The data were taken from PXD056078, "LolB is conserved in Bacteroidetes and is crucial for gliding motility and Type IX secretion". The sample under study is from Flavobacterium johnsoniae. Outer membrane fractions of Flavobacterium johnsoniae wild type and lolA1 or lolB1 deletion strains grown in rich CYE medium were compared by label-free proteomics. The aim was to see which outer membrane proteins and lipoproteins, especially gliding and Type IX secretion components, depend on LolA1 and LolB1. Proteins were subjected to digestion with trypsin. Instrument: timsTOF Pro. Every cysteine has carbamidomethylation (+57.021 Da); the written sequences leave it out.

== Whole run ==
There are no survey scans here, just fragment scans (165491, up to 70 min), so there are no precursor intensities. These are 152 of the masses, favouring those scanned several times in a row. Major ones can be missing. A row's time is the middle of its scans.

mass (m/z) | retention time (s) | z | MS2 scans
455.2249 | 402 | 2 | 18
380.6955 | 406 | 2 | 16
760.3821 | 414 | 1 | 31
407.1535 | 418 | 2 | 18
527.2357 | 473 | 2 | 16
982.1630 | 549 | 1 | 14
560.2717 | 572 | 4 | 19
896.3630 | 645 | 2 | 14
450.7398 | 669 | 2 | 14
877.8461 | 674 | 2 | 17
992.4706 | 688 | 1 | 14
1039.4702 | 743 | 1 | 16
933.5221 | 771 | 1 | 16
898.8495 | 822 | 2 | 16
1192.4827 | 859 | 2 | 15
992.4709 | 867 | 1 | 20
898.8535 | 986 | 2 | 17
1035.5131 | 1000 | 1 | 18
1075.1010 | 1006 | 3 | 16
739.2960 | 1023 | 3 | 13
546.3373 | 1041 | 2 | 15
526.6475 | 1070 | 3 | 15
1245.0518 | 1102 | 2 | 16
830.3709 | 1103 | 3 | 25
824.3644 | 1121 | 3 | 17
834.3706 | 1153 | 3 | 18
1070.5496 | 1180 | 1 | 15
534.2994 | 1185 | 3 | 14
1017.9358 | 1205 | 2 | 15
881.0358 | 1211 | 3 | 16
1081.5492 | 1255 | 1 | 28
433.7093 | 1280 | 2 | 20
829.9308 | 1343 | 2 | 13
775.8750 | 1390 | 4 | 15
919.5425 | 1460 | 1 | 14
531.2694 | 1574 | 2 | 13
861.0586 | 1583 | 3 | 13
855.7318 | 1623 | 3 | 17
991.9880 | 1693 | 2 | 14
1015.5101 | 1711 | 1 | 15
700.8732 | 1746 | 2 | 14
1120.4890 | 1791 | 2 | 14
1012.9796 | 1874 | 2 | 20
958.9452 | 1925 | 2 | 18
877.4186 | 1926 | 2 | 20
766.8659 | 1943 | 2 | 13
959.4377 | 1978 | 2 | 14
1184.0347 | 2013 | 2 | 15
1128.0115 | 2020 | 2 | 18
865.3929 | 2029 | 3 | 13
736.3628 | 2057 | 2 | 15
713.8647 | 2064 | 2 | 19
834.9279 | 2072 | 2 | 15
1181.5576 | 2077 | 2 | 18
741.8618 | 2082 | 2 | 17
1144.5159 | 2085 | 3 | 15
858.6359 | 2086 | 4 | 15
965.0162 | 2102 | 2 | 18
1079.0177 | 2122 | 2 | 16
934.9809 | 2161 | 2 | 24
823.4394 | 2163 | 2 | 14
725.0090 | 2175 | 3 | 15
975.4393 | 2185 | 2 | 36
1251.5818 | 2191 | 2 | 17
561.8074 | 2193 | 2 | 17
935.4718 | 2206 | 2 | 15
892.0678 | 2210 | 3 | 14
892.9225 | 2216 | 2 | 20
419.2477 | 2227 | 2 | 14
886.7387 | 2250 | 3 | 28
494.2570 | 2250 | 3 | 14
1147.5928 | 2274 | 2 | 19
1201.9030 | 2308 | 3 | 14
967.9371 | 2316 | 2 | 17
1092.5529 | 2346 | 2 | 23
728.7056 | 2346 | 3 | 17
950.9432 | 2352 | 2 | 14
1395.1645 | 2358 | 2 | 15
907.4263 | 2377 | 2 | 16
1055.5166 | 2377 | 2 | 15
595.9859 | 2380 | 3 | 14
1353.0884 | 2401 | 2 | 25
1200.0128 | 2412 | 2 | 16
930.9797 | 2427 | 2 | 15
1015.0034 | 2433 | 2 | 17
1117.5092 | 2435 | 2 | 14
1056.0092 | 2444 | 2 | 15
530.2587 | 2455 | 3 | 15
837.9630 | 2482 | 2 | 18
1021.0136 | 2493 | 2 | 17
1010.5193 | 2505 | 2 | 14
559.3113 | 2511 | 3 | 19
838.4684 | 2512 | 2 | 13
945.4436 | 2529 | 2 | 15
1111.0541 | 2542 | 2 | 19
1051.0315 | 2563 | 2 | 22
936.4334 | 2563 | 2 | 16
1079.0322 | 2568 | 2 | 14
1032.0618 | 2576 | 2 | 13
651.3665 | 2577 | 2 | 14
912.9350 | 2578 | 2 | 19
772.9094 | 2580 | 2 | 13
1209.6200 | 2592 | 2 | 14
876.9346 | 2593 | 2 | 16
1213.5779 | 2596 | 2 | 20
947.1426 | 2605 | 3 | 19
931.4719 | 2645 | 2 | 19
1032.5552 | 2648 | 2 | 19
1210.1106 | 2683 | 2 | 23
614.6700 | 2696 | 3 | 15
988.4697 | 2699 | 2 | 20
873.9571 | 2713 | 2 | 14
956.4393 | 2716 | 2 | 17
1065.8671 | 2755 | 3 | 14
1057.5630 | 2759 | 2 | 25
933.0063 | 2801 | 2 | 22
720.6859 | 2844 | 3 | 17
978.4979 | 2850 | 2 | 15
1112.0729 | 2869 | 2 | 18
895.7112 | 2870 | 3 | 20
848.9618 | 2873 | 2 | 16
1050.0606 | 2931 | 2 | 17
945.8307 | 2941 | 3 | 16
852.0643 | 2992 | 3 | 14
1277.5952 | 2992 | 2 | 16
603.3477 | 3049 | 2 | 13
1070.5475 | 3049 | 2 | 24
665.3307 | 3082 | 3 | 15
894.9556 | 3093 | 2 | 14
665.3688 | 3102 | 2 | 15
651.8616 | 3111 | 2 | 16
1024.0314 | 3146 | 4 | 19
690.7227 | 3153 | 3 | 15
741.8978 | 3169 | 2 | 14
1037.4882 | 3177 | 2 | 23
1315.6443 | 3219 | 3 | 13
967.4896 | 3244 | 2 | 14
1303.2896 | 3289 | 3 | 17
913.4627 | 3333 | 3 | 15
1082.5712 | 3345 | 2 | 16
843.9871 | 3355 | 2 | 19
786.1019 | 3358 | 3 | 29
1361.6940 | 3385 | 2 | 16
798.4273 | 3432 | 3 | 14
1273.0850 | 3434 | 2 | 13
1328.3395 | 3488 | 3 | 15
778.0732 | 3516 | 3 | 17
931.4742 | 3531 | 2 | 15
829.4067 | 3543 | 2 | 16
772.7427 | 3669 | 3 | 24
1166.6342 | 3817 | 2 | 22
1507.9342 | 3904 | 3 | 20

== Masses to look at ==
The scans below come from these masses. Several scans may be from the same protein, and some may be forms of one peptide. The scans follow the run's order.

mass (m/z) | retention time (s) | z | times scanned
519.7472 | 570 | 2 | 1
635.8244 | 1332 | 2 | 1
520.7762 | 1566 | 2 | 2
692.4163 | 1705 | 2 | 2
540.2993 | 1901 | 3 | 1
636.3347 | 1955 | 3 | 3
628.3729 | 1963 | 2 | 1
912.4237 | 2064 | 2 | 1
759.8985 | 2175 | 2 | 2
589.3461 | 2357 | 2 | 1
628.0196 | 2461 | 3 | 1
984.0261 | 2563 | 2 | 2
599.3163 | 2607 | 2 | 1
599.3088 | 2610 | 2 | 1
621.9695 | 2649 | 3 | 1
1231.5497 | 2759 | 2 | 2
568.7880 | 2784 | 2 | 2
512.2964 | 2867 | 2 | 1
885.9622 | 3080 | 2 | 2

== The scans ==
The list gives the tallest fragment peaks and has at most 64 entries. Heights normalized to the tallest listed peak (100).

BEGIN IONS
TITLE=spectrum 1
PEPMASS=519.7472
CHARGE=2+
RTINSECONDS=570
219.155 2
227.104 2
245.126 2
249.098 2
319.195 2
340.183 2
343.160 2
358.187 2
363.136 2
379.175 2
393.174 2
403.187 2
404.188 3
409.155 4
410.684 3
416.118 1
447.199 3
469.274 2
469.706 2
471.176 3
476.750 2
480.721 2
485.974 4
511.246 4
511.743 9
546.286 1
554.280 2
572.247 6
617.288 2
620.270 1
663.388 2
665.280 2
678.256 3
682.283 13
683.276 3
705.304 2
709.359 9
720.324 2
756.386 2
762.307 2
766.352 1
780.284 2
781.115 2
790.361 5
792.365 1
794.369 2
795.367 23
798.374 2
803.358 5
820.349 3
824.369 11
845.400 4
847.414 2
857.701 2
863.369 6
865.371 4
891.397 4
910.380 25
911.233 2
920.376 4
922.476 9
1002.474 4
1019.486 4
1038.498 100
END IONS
Hits: {"KDIYDNDR": 0.70, "something unlisted": 0.30}
Protein: Release factor glutamine methyltransferase (prmC, A5F9R7), if the peptide is right
Peak labels:
- y3, 404.19
- y5, 682.28
- y6, 795.37
- y7, 910.38
- b2-17, 227.10
- b3-17, 340.18
- b5-18, 617.29

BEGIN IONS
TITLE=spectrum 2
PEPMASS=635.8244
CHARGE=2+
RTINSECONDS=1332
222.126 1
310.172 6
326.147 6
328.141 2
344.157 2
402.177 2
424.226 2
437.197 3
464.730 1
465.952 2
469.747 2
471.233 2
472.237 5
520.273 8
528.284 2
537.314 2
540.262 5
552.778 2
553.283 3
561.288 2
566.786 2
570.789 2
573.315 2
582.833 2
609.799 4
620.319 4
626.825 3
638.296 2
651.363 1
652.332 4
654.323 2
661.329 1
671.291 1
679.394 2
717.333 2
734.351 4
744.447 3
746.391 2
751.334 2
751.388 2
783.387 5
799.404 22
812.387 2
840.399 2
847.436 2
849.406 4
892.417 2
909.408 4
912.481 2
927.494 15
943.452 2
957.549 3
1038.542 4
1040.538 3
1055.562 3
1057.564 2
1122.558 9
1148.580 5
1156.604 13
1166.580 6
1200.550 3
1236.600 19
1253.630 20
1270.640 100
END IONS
Hits: {"NTQKFDLNYK": 0.99}
Protein: 5'-Nucleotidase domain protein (Fjoh_3472, A5FE84)
Peak labels:
- y2, 310.17
- y3, 424.23
- y4, 537.31
- y5, 652.33
- y6, 799.40
- y7, 927.49
- y8, 1055.56
- y8^2, 528.28
- y9, 1156.60
- b3, 344.16
- b6, 734.35
- b7, 847.44
- y4-17, 520.27
- y8-17, 1038.54
- b3-18, 326.15
- b6-17, 717.33
- b8-18, 943.45
- b8-18^2, 472.24
- precursor-18^2, 626.83

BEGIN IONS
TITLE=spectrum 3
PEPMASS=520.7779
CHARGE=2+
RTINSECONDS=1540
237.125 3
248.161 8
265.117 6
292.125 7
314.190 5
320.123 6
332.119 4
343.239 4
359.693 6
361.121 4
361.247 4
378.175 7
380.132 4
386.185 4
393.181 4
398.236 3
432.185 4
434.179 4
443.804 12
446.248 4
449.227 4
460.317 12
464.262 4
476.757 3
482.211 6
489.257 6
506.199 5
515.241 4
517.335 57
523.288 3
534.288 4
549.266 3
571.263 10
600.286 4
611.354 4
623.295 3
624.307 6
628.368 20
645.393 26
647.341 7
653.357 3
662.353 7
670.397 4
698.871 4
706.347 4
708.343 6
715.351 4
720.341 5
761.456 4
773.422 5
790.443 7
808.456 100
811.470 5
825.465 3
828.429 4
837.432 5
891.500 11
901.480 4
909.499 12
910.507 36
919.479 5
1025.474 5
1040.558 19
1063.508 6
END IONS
Hits: {"MTYQGVLTK": 0.99}
Protein: DUF2797 domain-containing protein (SAMN05444388_101198, A0A1M6RII5)
Peak labels:
- y2, 248.16
- y3, 361.25
- y4, 460.32
- y5, 517.34
- y6, 645.39
- y7, 808.46
- y8, 909.50
- y3-18, 343.24
- y6-17, 628.37
- y7-18, 790.44
- y8-18, 891.50
- y8-18^2, 446.25
- TY-28 internal, 237.13
- TY internal, 265.12

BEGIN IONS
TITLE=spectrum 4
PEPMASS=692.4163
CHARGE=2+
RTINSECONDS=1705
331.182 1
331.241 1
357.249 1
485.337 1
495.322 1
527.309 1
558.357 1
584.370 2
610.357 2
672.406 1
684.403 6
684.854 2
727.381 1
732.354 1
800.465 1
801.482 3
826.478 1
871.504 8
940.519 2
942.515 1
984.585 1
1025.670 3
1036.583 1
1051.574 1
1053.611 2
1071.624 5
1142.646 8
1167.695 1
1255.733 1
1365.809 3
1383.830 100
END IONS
Hits: {"KIASLAQNNLLAK": 0.99}
Protein: Release factor glutamine methyltransferase (prmC, A5F9R7)
Peak labels:
- y5, 558.36
- y6, 672.41
- y7, 800.47
- y8, 871.50
- y9, 984.59
- y10, 1071.62
- y11, 1142.65
- y12, 1255.73
- b6, 584.37
- b8, 826.48
- b9, 940.52
- b10, 1053.61
- b10^2, 527.31
- b5-18, 495.32
- b10-17, 1036.58
- b12-18^2, 610.36
- precursor, 1383.83

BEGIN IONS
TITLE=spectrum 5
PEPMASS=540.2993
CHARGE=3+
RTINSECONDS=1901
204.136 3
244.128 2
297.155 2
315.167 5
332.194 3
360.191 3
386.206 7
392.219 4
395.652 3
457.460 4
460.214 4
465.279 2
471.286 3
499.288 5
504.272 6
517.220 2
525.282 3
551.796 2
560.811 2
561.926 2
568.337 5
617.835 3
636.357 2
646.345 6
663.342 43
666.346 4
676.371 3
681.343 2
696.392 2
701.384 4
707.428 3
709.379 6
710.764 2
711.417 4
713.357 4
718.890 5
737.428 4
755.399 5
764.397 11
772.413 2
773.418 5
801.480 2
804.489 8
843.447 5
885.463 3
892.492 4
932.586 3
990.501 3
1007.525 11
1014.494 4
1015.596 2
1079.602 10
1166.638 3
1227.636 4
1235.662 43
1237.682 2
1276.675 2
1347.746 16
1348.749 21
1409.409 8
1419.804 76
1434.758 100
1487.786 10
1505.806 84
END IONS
Hits: {"IASLNLDKTPSFQGK": 0.99}
Protein: DUF2797 domain-containing protein (SAMN05444388_101198, A0A1M6RII5)
Peak labels:
- y2, 204.14
- y3, 332.19
- y6, 663.34
- y7, 764.40
- y8, 892.49
- y9, 1007.53
- y9^2, 504.27
- y10^2, 560.81
- y11^2, 617.84
- y12, 1347.75
- y13, 1434.76
- y14, 1505.81
- b5, 499.29
- y3-17, 315.17
- y9-17, 990.50
- y10-18^2, 551.80
- y14-18, 1487.79
- b7-18, 709.38
- ASLN internal, 386.21
- y12 isotope, 1348.75
Probable co-eluting peptide: SIALTSDKVVTLSGTK (3+, m/z 540.64): y4 392.22, y8 804.49, y9 932.59, y14 1419.80

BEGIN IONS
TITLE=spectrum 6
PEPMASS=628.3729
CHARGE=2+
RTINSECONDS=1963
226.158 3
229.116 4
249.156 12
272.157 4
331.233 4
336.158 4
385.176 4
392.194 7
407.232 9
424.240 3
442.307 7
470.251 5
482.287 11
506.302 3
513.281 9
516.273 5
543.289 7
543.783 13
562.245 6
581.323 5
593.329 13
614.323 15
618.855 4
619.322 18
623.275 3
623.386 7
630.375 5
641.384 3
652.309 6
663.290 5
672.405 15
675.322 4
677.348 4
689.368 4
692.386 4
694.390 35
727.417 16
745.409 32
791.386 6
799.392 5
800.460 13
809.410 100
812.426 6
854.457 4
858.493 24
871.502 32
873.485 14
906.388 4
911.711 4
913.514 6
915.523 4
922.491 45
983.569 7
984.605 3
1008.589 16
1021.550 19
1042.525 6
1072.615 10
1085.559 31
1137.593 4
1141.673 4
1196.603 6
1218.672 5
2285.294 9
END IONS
Against scan 4, this peptide measures about 128.09 Da lighter. The peaks in common include scan 4's y6, y7 and y8. Moved by the same mass: scan 4's b9 to 812.43 (b8 here).
Hits: {"IASLAQNNLLAK": 0.90}
Protein: Release factor glutamine methyltransferase (prmC, A5F9R7)
Peak labels:
- y3, 331.23
- y6, 672.41
- y7, 800.46
- y8, 871.50
- b3, 272.16
- b8, 812.43
Probable co-eluting peptide: TAYIDTSVLM[Oxidation]K (2+, m/z 629.32): y3 407.23, y4 506.30, y5 593.33, y7 809.41, y8 922.49, y9 1085.56

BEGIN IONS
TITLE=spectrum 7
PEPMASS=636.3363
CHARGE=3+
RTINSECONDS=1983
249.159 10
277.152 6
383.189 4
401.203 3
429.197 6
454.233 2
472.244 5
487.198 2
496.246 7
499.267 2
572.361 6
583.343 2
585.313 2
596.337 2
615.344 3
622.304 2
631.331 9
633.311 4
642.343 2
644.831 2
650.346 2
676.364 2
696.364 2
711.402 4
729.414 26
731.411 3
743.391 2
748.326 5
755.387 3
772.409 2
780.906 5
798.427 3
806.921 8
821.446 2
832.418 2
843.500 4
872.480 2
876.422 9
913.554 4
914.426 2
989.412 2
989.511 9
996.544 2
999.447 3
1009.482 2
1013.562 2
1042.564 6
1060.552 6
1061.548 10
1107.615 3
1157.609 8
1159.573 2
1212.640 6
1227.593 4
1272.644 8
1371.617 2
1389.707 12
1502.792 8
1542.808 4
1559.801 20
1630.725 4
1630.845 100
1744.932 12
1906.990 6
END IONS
Hits: {"YLAGITEVALKDHYADK": 0.99}
Protein: DUF2797 domain-containing protein (SAMN05444388_101198, A0A1M6RII5)
Peak labels:
- y4, 496.25
- y5, 633.31
- y6, 748.33
- y7, 876.42
- y8, 989.51
- y9, 1060.55
- y11^2, 644.83
- y12, 1389.71
- y13, 1502.79
- y14, 1559.80
- y15, 1630.85
- y16^2, 872.48
- b2, 277.15
- y13-17^2, 743.39
- y14-17, 1542.81
- y15-18^2, 806.92
- b10-18, 1013.56
- a2, 249.16
- precursor, 1906.99
- GITE internal, 401.20
- DHYA internal, 487.20

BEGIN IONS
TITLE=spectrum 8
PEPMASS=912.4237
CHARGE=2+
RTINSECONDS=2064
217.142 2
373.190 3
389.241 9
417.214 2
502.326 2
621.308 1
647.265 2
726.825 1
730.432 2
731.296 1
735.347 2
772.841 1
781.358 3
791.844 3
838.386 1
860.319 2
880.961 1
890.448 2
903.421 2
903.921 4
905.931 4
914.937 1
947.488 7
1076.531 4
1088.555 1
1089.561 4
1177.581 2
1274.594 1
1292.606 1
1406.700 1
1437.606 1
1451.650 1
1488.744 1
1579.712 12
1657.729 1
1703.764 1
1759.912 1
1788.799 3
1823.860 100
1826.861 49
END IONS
Hits: {"MLQCNTEGCDLILEK": 0.99}
Protein: DUF2797 domain-containing protein (SAMN05444388_101198, A0A1M6RII5)
Peak labels:
- y3, 389.24
- y4, 502.33
- y6, 730.43
- y8, 947.49
- y9, 1076.53
- y10, 1177.58
- y12, 1451.65
- y13, 1579.71
- b3, 373.19
- b5, 647.27
- y11-17, 1274.59
- y13-18^2, 781.36
- y14-17^2, 838.39
- b6-17, 731.30
- b7-17, 860.32
- precursor-18^2, 903.42
- precursor-18^2 isotope, 903.92
Probable co-eluting peptide: IGVM[Oxidation]FGNPETTTGGNALK (2+, m/z 911.96): b4 417.21, b6 621.31, b7 735.35, y11 1088.56, y14 1406.70

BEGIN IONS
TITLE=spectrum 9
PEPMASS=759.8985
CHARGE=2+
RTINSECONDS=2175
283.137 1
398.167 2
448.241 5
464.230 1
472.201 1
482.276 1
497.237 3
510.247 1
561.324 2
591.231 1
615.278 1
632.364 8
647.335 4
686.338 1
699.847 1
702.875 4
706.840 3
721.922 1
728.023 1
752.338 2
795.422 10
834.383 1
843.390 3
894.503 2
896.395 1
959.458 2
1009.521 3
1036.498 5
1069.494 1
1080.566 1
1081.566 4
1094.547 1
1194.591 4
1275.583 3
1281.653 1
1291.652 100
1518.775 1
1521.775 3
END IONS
Hits: {"NLPNADVYAIDVSK": 0.99}
Protein: Release factor glutamine methyltransferase (prmC, A5F9R7)
Peak labels:
- y4, 448.24
- y5, 561.32
- y6, 632.36
- y7, 795.42
- y8, 894.50
- y9, 1009.52
- y10, 1080.57
- y11, 1194.59
- y12, 1291.65
- y13^2, 702.88
- precursor, 1518.78
- PNAD internal, 398.17
- PNADV internal, 497.24

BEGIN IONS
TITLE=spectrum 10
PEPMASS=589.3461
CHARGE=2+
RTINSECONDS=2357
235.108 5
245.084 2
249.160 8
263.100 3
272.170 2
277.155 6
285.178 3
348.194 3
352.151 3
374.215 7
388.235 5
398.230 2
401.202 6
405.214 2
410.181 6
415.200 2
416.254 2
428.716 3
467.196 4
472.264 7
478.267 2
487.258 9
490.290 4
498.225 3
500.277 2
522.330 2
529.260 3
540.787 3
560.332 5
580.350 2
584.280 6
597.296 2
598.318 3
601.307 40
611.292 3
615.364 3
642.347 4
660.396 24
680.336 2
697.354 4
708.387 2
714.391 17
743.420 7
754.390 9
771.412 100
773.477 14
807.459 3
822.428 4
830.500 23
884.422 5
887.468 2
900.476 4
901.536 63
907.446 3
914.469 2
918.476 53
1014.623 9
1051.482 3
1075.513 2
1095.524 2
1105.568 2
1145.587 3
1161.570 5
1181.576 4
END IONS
Against scan 7, this peptide measures about 729.31 Da lighter. The peaks in common include that scan's b2. Shifted by that mass: that scan's y12 to 660.40 (y6 here), y13 to 773.48 (y7 here), y14 to 830.50 (y8 here), y15 to 901.54 (y9 here).
Hits: {"YLAGITEVALK": 0.99}
Protein: DUF2797 domain-containing protein (SAMN05444388_101198, A0A1M6RII5)
Peak labels:
- y6, 660.40
- y7, 773.48
- y8, 830.50
- y9, 901.54
- y10, 1014.62
- b2, 277.16
- b3, 348.19
- b4, 405.21
- b9-18, 900.48
- a2, 249.16
- GITE internal, 401.20

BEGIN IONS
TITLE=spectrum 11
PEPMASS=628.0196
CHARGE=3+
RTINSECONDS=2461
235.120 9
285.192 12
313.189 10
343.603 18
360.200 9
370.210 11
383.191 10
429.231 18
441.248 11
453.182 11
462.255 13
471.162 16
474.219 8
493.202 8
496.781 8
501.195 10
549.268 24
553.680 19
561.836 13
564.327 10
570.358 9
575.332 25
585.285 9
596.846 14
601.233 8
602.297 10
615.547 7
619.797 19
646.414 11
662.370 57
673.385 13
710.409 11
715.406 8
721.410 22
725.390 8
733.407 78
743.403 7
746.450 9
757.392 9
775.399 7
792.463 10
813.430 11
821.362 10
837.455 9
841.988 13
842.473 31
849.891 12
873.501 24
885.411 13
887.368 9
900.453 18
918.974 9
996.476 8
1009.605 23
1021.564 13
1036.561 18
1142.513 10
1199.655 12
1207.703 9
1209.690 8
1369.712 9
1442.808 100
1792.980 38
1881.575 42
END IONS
Hits: {"AQLQPHVVYLALSSEVK": 0.99}
Protein: DUF2797 domain-containing protein (SAMN05444388_101198, A0A1M6RII5)
Peak labels:
- y4, 462.26
- y6, 662.37
- y7, 733.41
- y11, 1207.70
- y13^2, 721.41
- y15^2, 841.99
- b3, 313.19
- b4, 441.25
- b8, 873.50
- b9, 1036.56
- b10^2, 575.33
- y7-18, 715.41
- y16-18, 1792.98
- b7-17, 757.39
- a3, 285.19
- QLQ internal, 370.21

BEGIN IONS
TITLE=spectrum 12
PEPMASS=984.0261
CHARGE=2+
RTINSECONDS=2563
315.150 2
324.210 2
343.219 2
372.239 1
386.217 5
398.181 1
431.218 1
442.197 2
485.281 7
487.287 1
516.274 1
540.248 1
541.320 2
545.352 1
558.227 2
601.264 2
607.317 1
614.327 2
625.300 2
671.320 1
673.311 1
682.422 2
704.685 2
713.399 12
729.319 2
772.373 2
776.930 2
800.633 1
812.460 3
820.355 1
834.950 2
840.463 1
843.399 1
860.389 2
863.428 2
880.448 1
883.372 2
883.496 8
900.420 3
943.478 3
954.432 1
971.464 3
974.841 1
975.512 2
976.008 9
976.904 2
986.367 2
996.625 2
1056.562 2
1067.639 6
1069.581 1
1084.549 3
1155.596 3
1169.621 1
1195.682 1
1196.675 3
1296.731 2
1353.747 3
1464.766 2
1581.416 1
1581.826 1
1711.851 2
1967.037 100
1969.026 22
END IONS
Hits: {"WIDQGATQAIAVVEVPNR": 0.99}
Protein: DUF2797 domain-containing protein (SAMN05444388_101198, A0A1M6RII5)
Peak labels:
- y3, 386.22
- y4, 485.28
- y5, 614.33
- y6, 713.40
- y7, 812.46
- y8, 883.50
- y10, 1067.64
- y11, 1195.68
- y12, 1296.73
- y15^2, 776.93
- b6, 671.32
- b7, 772.37
- b8, 900.42
- b9, 971.46
- b10, 1084.55
- b11, 1155.60
- b13, 1353.75
- b15, 1581.83
- b9-17, 954.43
- b14-18, 1464.77
- precursor-17^2, 975.51
- precursor, 1967.04

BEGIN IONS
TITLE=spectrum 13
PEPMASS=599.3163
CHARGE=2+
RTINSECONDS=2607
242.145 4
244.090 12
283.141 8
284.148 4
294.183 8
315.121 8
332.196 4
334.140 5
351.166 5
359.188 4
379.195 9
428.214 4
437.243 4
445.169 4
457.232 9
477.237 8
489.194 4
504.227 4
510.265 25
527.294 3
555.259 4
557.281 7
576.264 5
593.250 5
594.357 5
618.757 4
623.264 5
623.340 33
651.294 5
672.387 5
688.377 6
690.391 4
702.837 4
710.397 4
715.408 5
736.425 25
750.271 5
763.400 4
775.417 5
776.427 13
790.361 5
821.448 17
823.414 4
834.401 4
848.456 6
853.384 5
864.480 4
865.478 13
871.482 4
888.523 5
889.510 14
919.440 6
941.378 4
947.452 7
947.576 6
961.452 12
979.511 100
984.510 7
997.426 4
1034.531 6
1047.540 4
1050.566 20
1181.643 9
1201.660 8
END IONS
Hits: {"FADQILSEFK": 0.99}
Protein: ApeA N-terminal domain-containing protein (Fjoh_3533, A5FE29)
Peak labels:
- y2, 294.18
- y4, 510.27
- y5, 623.34
- y6, 736.43
- y7, 864.48
- y8, 979.51
- y9, 1050.57
- b3, 334.14
- b6, 688.38
- b4-17, 445.17
- b5-18, 557.28
- ADQI internal, 428.21
- LSEF internal, 477.24

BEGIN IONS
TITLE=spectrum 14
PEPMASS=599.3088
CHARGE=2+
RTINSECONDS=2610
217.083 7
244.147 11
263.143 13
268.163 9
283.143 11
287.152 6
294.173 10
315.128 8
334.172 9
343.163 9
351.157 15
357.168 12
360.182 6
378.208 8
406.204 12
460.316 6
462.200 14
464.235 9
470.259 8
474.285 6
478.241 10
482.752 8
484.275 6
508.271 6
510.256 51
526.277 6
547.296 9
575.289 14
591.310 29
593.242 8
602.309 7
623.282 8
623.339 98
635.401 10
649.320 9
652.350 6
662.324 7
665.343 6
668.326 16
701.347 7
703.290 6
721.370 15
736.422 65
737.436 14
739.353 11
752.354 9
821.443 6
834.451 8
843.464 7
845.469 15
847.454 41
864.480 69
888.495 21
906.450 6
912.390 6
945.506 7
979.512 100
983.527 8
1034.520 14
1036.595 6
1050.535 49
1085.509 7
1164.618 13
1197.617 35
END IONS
The same precursor as scan 13 and at about the same time. The peaks in common include that scan's y4, y5, y6, y7 and y8.
Hits: {"FADQILSEFK": 0.99}
Protein: ApeA N-terminal domain-containing protein (Fjoh_3533, A5FE29)
Peak labels:
- y4, 510.26
- y5, 623.34
- y6, 736.42
- y7, 864.48
- y8, 979.51
- y9, 1050.54
- b4, 462.20
- b5, 575.29
- y3-17, 406.20
- y7-17, 847.45
- precursor, 1197.62
- SE internal, 217.08
- ADQ internal, 315.13
- DQIL internal, 470.26

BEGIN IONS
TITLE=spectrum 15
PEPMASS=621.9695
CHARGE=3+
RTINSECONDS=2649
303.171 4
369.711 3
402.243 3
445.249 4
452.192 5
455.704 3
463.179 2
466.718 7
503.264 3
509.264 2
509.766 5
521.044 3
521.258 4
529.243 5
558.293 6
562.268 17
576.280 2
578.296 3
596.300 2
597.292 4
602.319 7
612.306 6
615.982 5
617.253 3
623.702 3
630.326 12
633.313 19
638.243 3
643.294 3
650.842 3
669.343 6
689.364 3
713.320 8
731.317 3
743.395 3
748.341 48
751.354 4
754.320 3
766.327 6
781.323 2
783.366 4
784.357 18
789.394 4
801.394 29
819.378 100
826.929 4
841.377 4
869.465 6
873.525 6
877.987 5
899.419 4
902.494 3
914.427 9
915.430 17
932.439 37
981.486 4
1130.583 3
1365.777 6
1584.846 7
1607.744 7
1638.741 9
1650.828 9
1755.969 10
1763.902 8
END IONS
Hits: {"WQTTIGNMLADACVQR": 0.98}
Protein: 5'-Nucleotidase domain protein (Fjoh_3472, A5FE84)
Peak labels:
- y3, 402.24
- y4, 562.27
- y5, 633.31
- y6, 748.34
- y7, 819.38
- b5, 630.33
- b7, 801.39
- b8, 932.44
- y6-17, 731.32
- y8-17, 915.43
- b5-18, 612.31
- b6-18, 669.34
- b7-18, 783.37
- b7-17, 784.36
- b8-18, 914.43

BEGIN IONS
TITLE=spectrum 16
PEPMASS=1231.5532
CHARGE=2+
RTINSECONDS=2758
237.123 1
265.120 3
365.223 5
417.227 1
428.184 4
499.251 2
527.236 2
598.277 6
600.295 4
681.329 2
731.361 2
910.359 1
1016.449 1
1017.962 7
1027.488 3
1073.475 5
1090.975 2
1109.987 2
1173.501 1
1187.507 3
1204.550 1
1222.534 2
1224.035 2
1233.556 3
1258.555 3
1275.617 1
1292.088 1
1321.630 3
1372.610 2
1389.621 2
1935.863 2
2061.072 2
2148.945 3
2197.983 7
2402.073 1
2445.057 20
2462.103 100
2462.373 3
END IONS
Hits: {"TYYVATNDYLANGGDNMSFFAK": 0.90}
Protein: 5'-Nucleotidase domain protein (Fjoh_3472, A5FE84)
Peak labels:
- y3, 365.22
- y9, 1016.45
- y10, 1073.48
- y11, 1187.51
- y12, 1258.56
- y18, 1935.86
- y19^2, 1017.96
- y20, 2197.98
- b2, 265.12
- b3, 428.18
- b5, 598.28
- b10, 1204.55
- b12, 1389.62
- y20-17^2, 1090.98
- b6-18, 681.33
- b12-17, 1372.61
- a2, 237.12
- precursor-18^2, 1222.53
- precursor, 2462.10

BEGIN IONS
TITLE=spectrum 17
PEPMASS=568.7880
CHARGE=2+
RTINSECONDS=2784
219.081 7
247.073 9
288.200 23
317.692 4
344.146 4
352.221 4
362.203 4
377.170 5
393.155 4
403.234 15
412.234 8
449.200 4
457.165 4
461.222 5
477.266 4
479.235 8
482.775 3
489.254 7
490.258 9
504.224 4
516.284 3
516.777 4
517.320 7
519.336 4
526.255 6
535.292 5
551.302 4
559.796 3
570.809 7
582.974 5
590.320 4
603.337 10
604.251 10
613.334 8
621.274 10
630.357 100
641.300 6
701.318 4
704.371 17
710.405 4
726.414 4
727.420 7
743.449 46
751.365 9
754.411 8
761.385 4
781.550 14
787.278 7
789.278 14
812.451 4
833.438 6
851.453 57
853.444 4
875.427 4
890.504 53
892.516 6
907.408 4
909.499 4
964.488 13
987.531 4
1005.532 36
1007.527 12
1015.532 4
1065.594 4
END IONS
Hits: {"MDFINIDLR": 0.99}
Protein: Release factor glutamine methyltransferase (prmC, A5F9R7)
Peak labels:
- y2, 288.20
- y3, 403.23
- y5, 630.36
- y6, 743.45
- y7, 890.50
- y8, 1005.53
- b2, 247.07
- b5, 621.27
- y5-17, 613.33
- y6-17, 726.41
- y8-18, 987.53
- b5-17, 604.25
- a2, 219.08
- precursor-18^2, 559.80

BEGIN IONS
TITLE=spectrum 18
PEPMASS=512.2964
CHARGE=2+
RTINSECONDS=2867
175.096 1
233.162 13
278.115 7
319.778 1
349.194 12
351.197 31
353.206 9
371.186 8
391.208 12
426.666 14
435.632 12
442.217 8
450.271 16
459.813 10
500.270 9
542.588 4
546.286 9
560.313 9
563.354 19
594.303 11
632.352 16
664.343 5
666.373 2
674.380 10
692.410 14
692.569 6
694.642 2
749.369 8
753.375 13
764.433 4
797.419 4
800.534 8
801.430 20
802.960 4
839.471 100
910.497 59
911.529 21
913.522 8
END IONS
Hits: {"LAFELVGFK": 0.99}
Protein: ApeA N-terminal domain-containing protein (Fjoh_3533, A5FE29)
Peak labels:
- y3, 351.20
- y4, 450.27
- y5, 563.35
- y6, 692.41
- y7, 839.47
- y8, 910.50
- y6-18, 674.38

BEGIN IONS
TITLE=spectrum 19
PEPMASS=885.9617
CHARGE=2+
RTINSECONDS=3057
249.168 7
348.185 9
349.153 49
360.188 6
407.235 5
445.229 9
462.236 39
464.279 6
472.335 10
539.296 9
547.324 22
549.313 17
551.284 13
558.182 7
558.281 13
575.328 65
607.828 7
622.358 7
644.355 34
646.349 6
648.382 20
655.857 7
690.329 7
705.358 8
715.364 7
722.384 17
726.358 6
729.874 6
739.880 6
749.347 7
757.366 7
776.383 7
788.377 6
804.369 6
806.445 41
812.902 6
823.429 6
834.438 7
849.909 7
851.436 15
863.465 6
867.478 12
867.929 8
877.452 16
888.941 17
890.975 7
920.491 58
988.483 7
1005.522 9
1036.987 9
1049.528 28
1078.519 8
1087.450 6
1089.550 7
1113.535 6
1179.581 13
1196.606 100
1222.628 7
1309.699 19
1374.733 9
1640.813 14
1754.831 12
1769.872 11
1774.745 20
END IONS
Hits: {"GQYLIFENGTVFNIR": 0.99}
Protein: DUF2797 domain-containing protein (SAMN05444388_101198, A0A1M6RII5)
Peak labels:
- y4, 549.31
- y5, 648.38
- y7, 806.45
- y8, 920.49
- y9, 1049.53
- y10, 1196.61
- y11, 1309.70
- b3, 349.15
- b4, 462.24
- b5, 575.33
- b6, 722.38
- b7, 851.44
- b11, 1222.63
- y10-17, 1179.58
- y11-18^2, 646.35
- b6-17, 705.36
- a5, 547.32
- a7, 823.43
- precursor-17^2, 877.45

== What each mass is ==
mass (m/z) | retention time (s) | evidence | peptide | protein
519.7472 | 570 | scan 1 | KDIYDNDR (uncertain) | prmC, if the peptide is right
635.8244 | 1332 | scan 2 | NTQKFDLNYK | 5'-Nucleotidase domain protein (A5FE84)
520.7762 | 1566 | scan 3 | MTYQGVLTK | DUF2797 domain-containing protein (A0A1M6RII5)
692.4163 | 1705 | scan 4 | KIASLAQNNLLAK | prmC
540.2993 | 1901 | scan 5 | IASLNLDKTPSFQGK | DUF2797 domain-containing protein (A0A1M6RII5)
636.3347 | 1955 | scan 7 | YLAGITEVALKDHYADK | DUF2797 domain-containing protein (A0A1M6RII5)
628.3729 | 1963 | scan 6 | IASLAQNNLLAK | prmC
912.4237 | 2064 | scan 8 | MLQCNTEGCDLILEK | DUF2797 domain-containing protein (A0A1M6RII5)
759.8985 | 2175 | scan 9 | NLPNADVYAIDVSK | prmC
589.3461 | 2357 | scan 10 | YLAGITEVALK | DUF2797 domain-containing protein (A0A1M6RII5)
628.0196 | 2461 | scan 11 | AQLQPHVVYLALSSEVK | DUF2797 domain-containing protein (A0A1M6RII5)
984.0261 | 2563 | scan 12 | WIDQGATQAIAVVEVPNR | DUF2797 domain-containing protein (A0A1M6RII5)
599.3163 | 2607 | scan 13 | FADQILSEFK | ApeA N-terminal domain-containing protein (A5FE29)
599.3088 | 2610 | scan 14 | FADQILSEFK | ApeA N-terminal domain-containing protein (A5FE29)
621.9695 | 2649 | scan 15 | WQTTIGNMLADACVQR | 5'-Nucleotidase domain protein (A5FE84)
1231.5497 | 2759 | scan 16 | TYYVATNDYLANGGDNMSFFAK | 5'-Nucleotidase domain protein (A5FE84)
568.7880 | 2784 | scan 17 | MDFINIDLR | prmC
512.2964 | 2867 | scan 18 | LAFELVGFK | ApeA N-terminal domain-containing protein (A5FE29)
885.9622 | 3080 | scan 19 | GQYLIFENGTVFNIR | DUF2797 domain-containing protein (A0A1M6RII5)

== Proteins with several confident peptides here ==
- Scans 2, 15 and 16: 3 peptides of 5'-Nucleotidase domain protein (Fjoh_3472, A5FE84). These scans cover residues 86-101 and 202-233 of its 259 residues.
- Scans 3, 5, 7, 8, 10, 11, 12 and 19: 8 peptides of DUF2797 domain-containing protein (SAMN05444388_101198, A0A1M6RII5). These scans cover residues 1-9, 100-116, 129-163, 169-183, 219-233 and 239-253 of its 264 residues.
- Scans 4, 6, 9 and 17: 4 peptides of Release factor glutamine methyltransferase (prmC, A5F9R7). These scans cover residues 137-150, 228-240 and 262-270 of its 284 residues. Scan 1 may belong here too.
- Scans 13, 14 and 18: 2 peptides of ApeA N-terminal domain-containing protein (Fjoh_3533, A5FE29). These scans cover residues 333-342 and 377-385 of its 468 residues.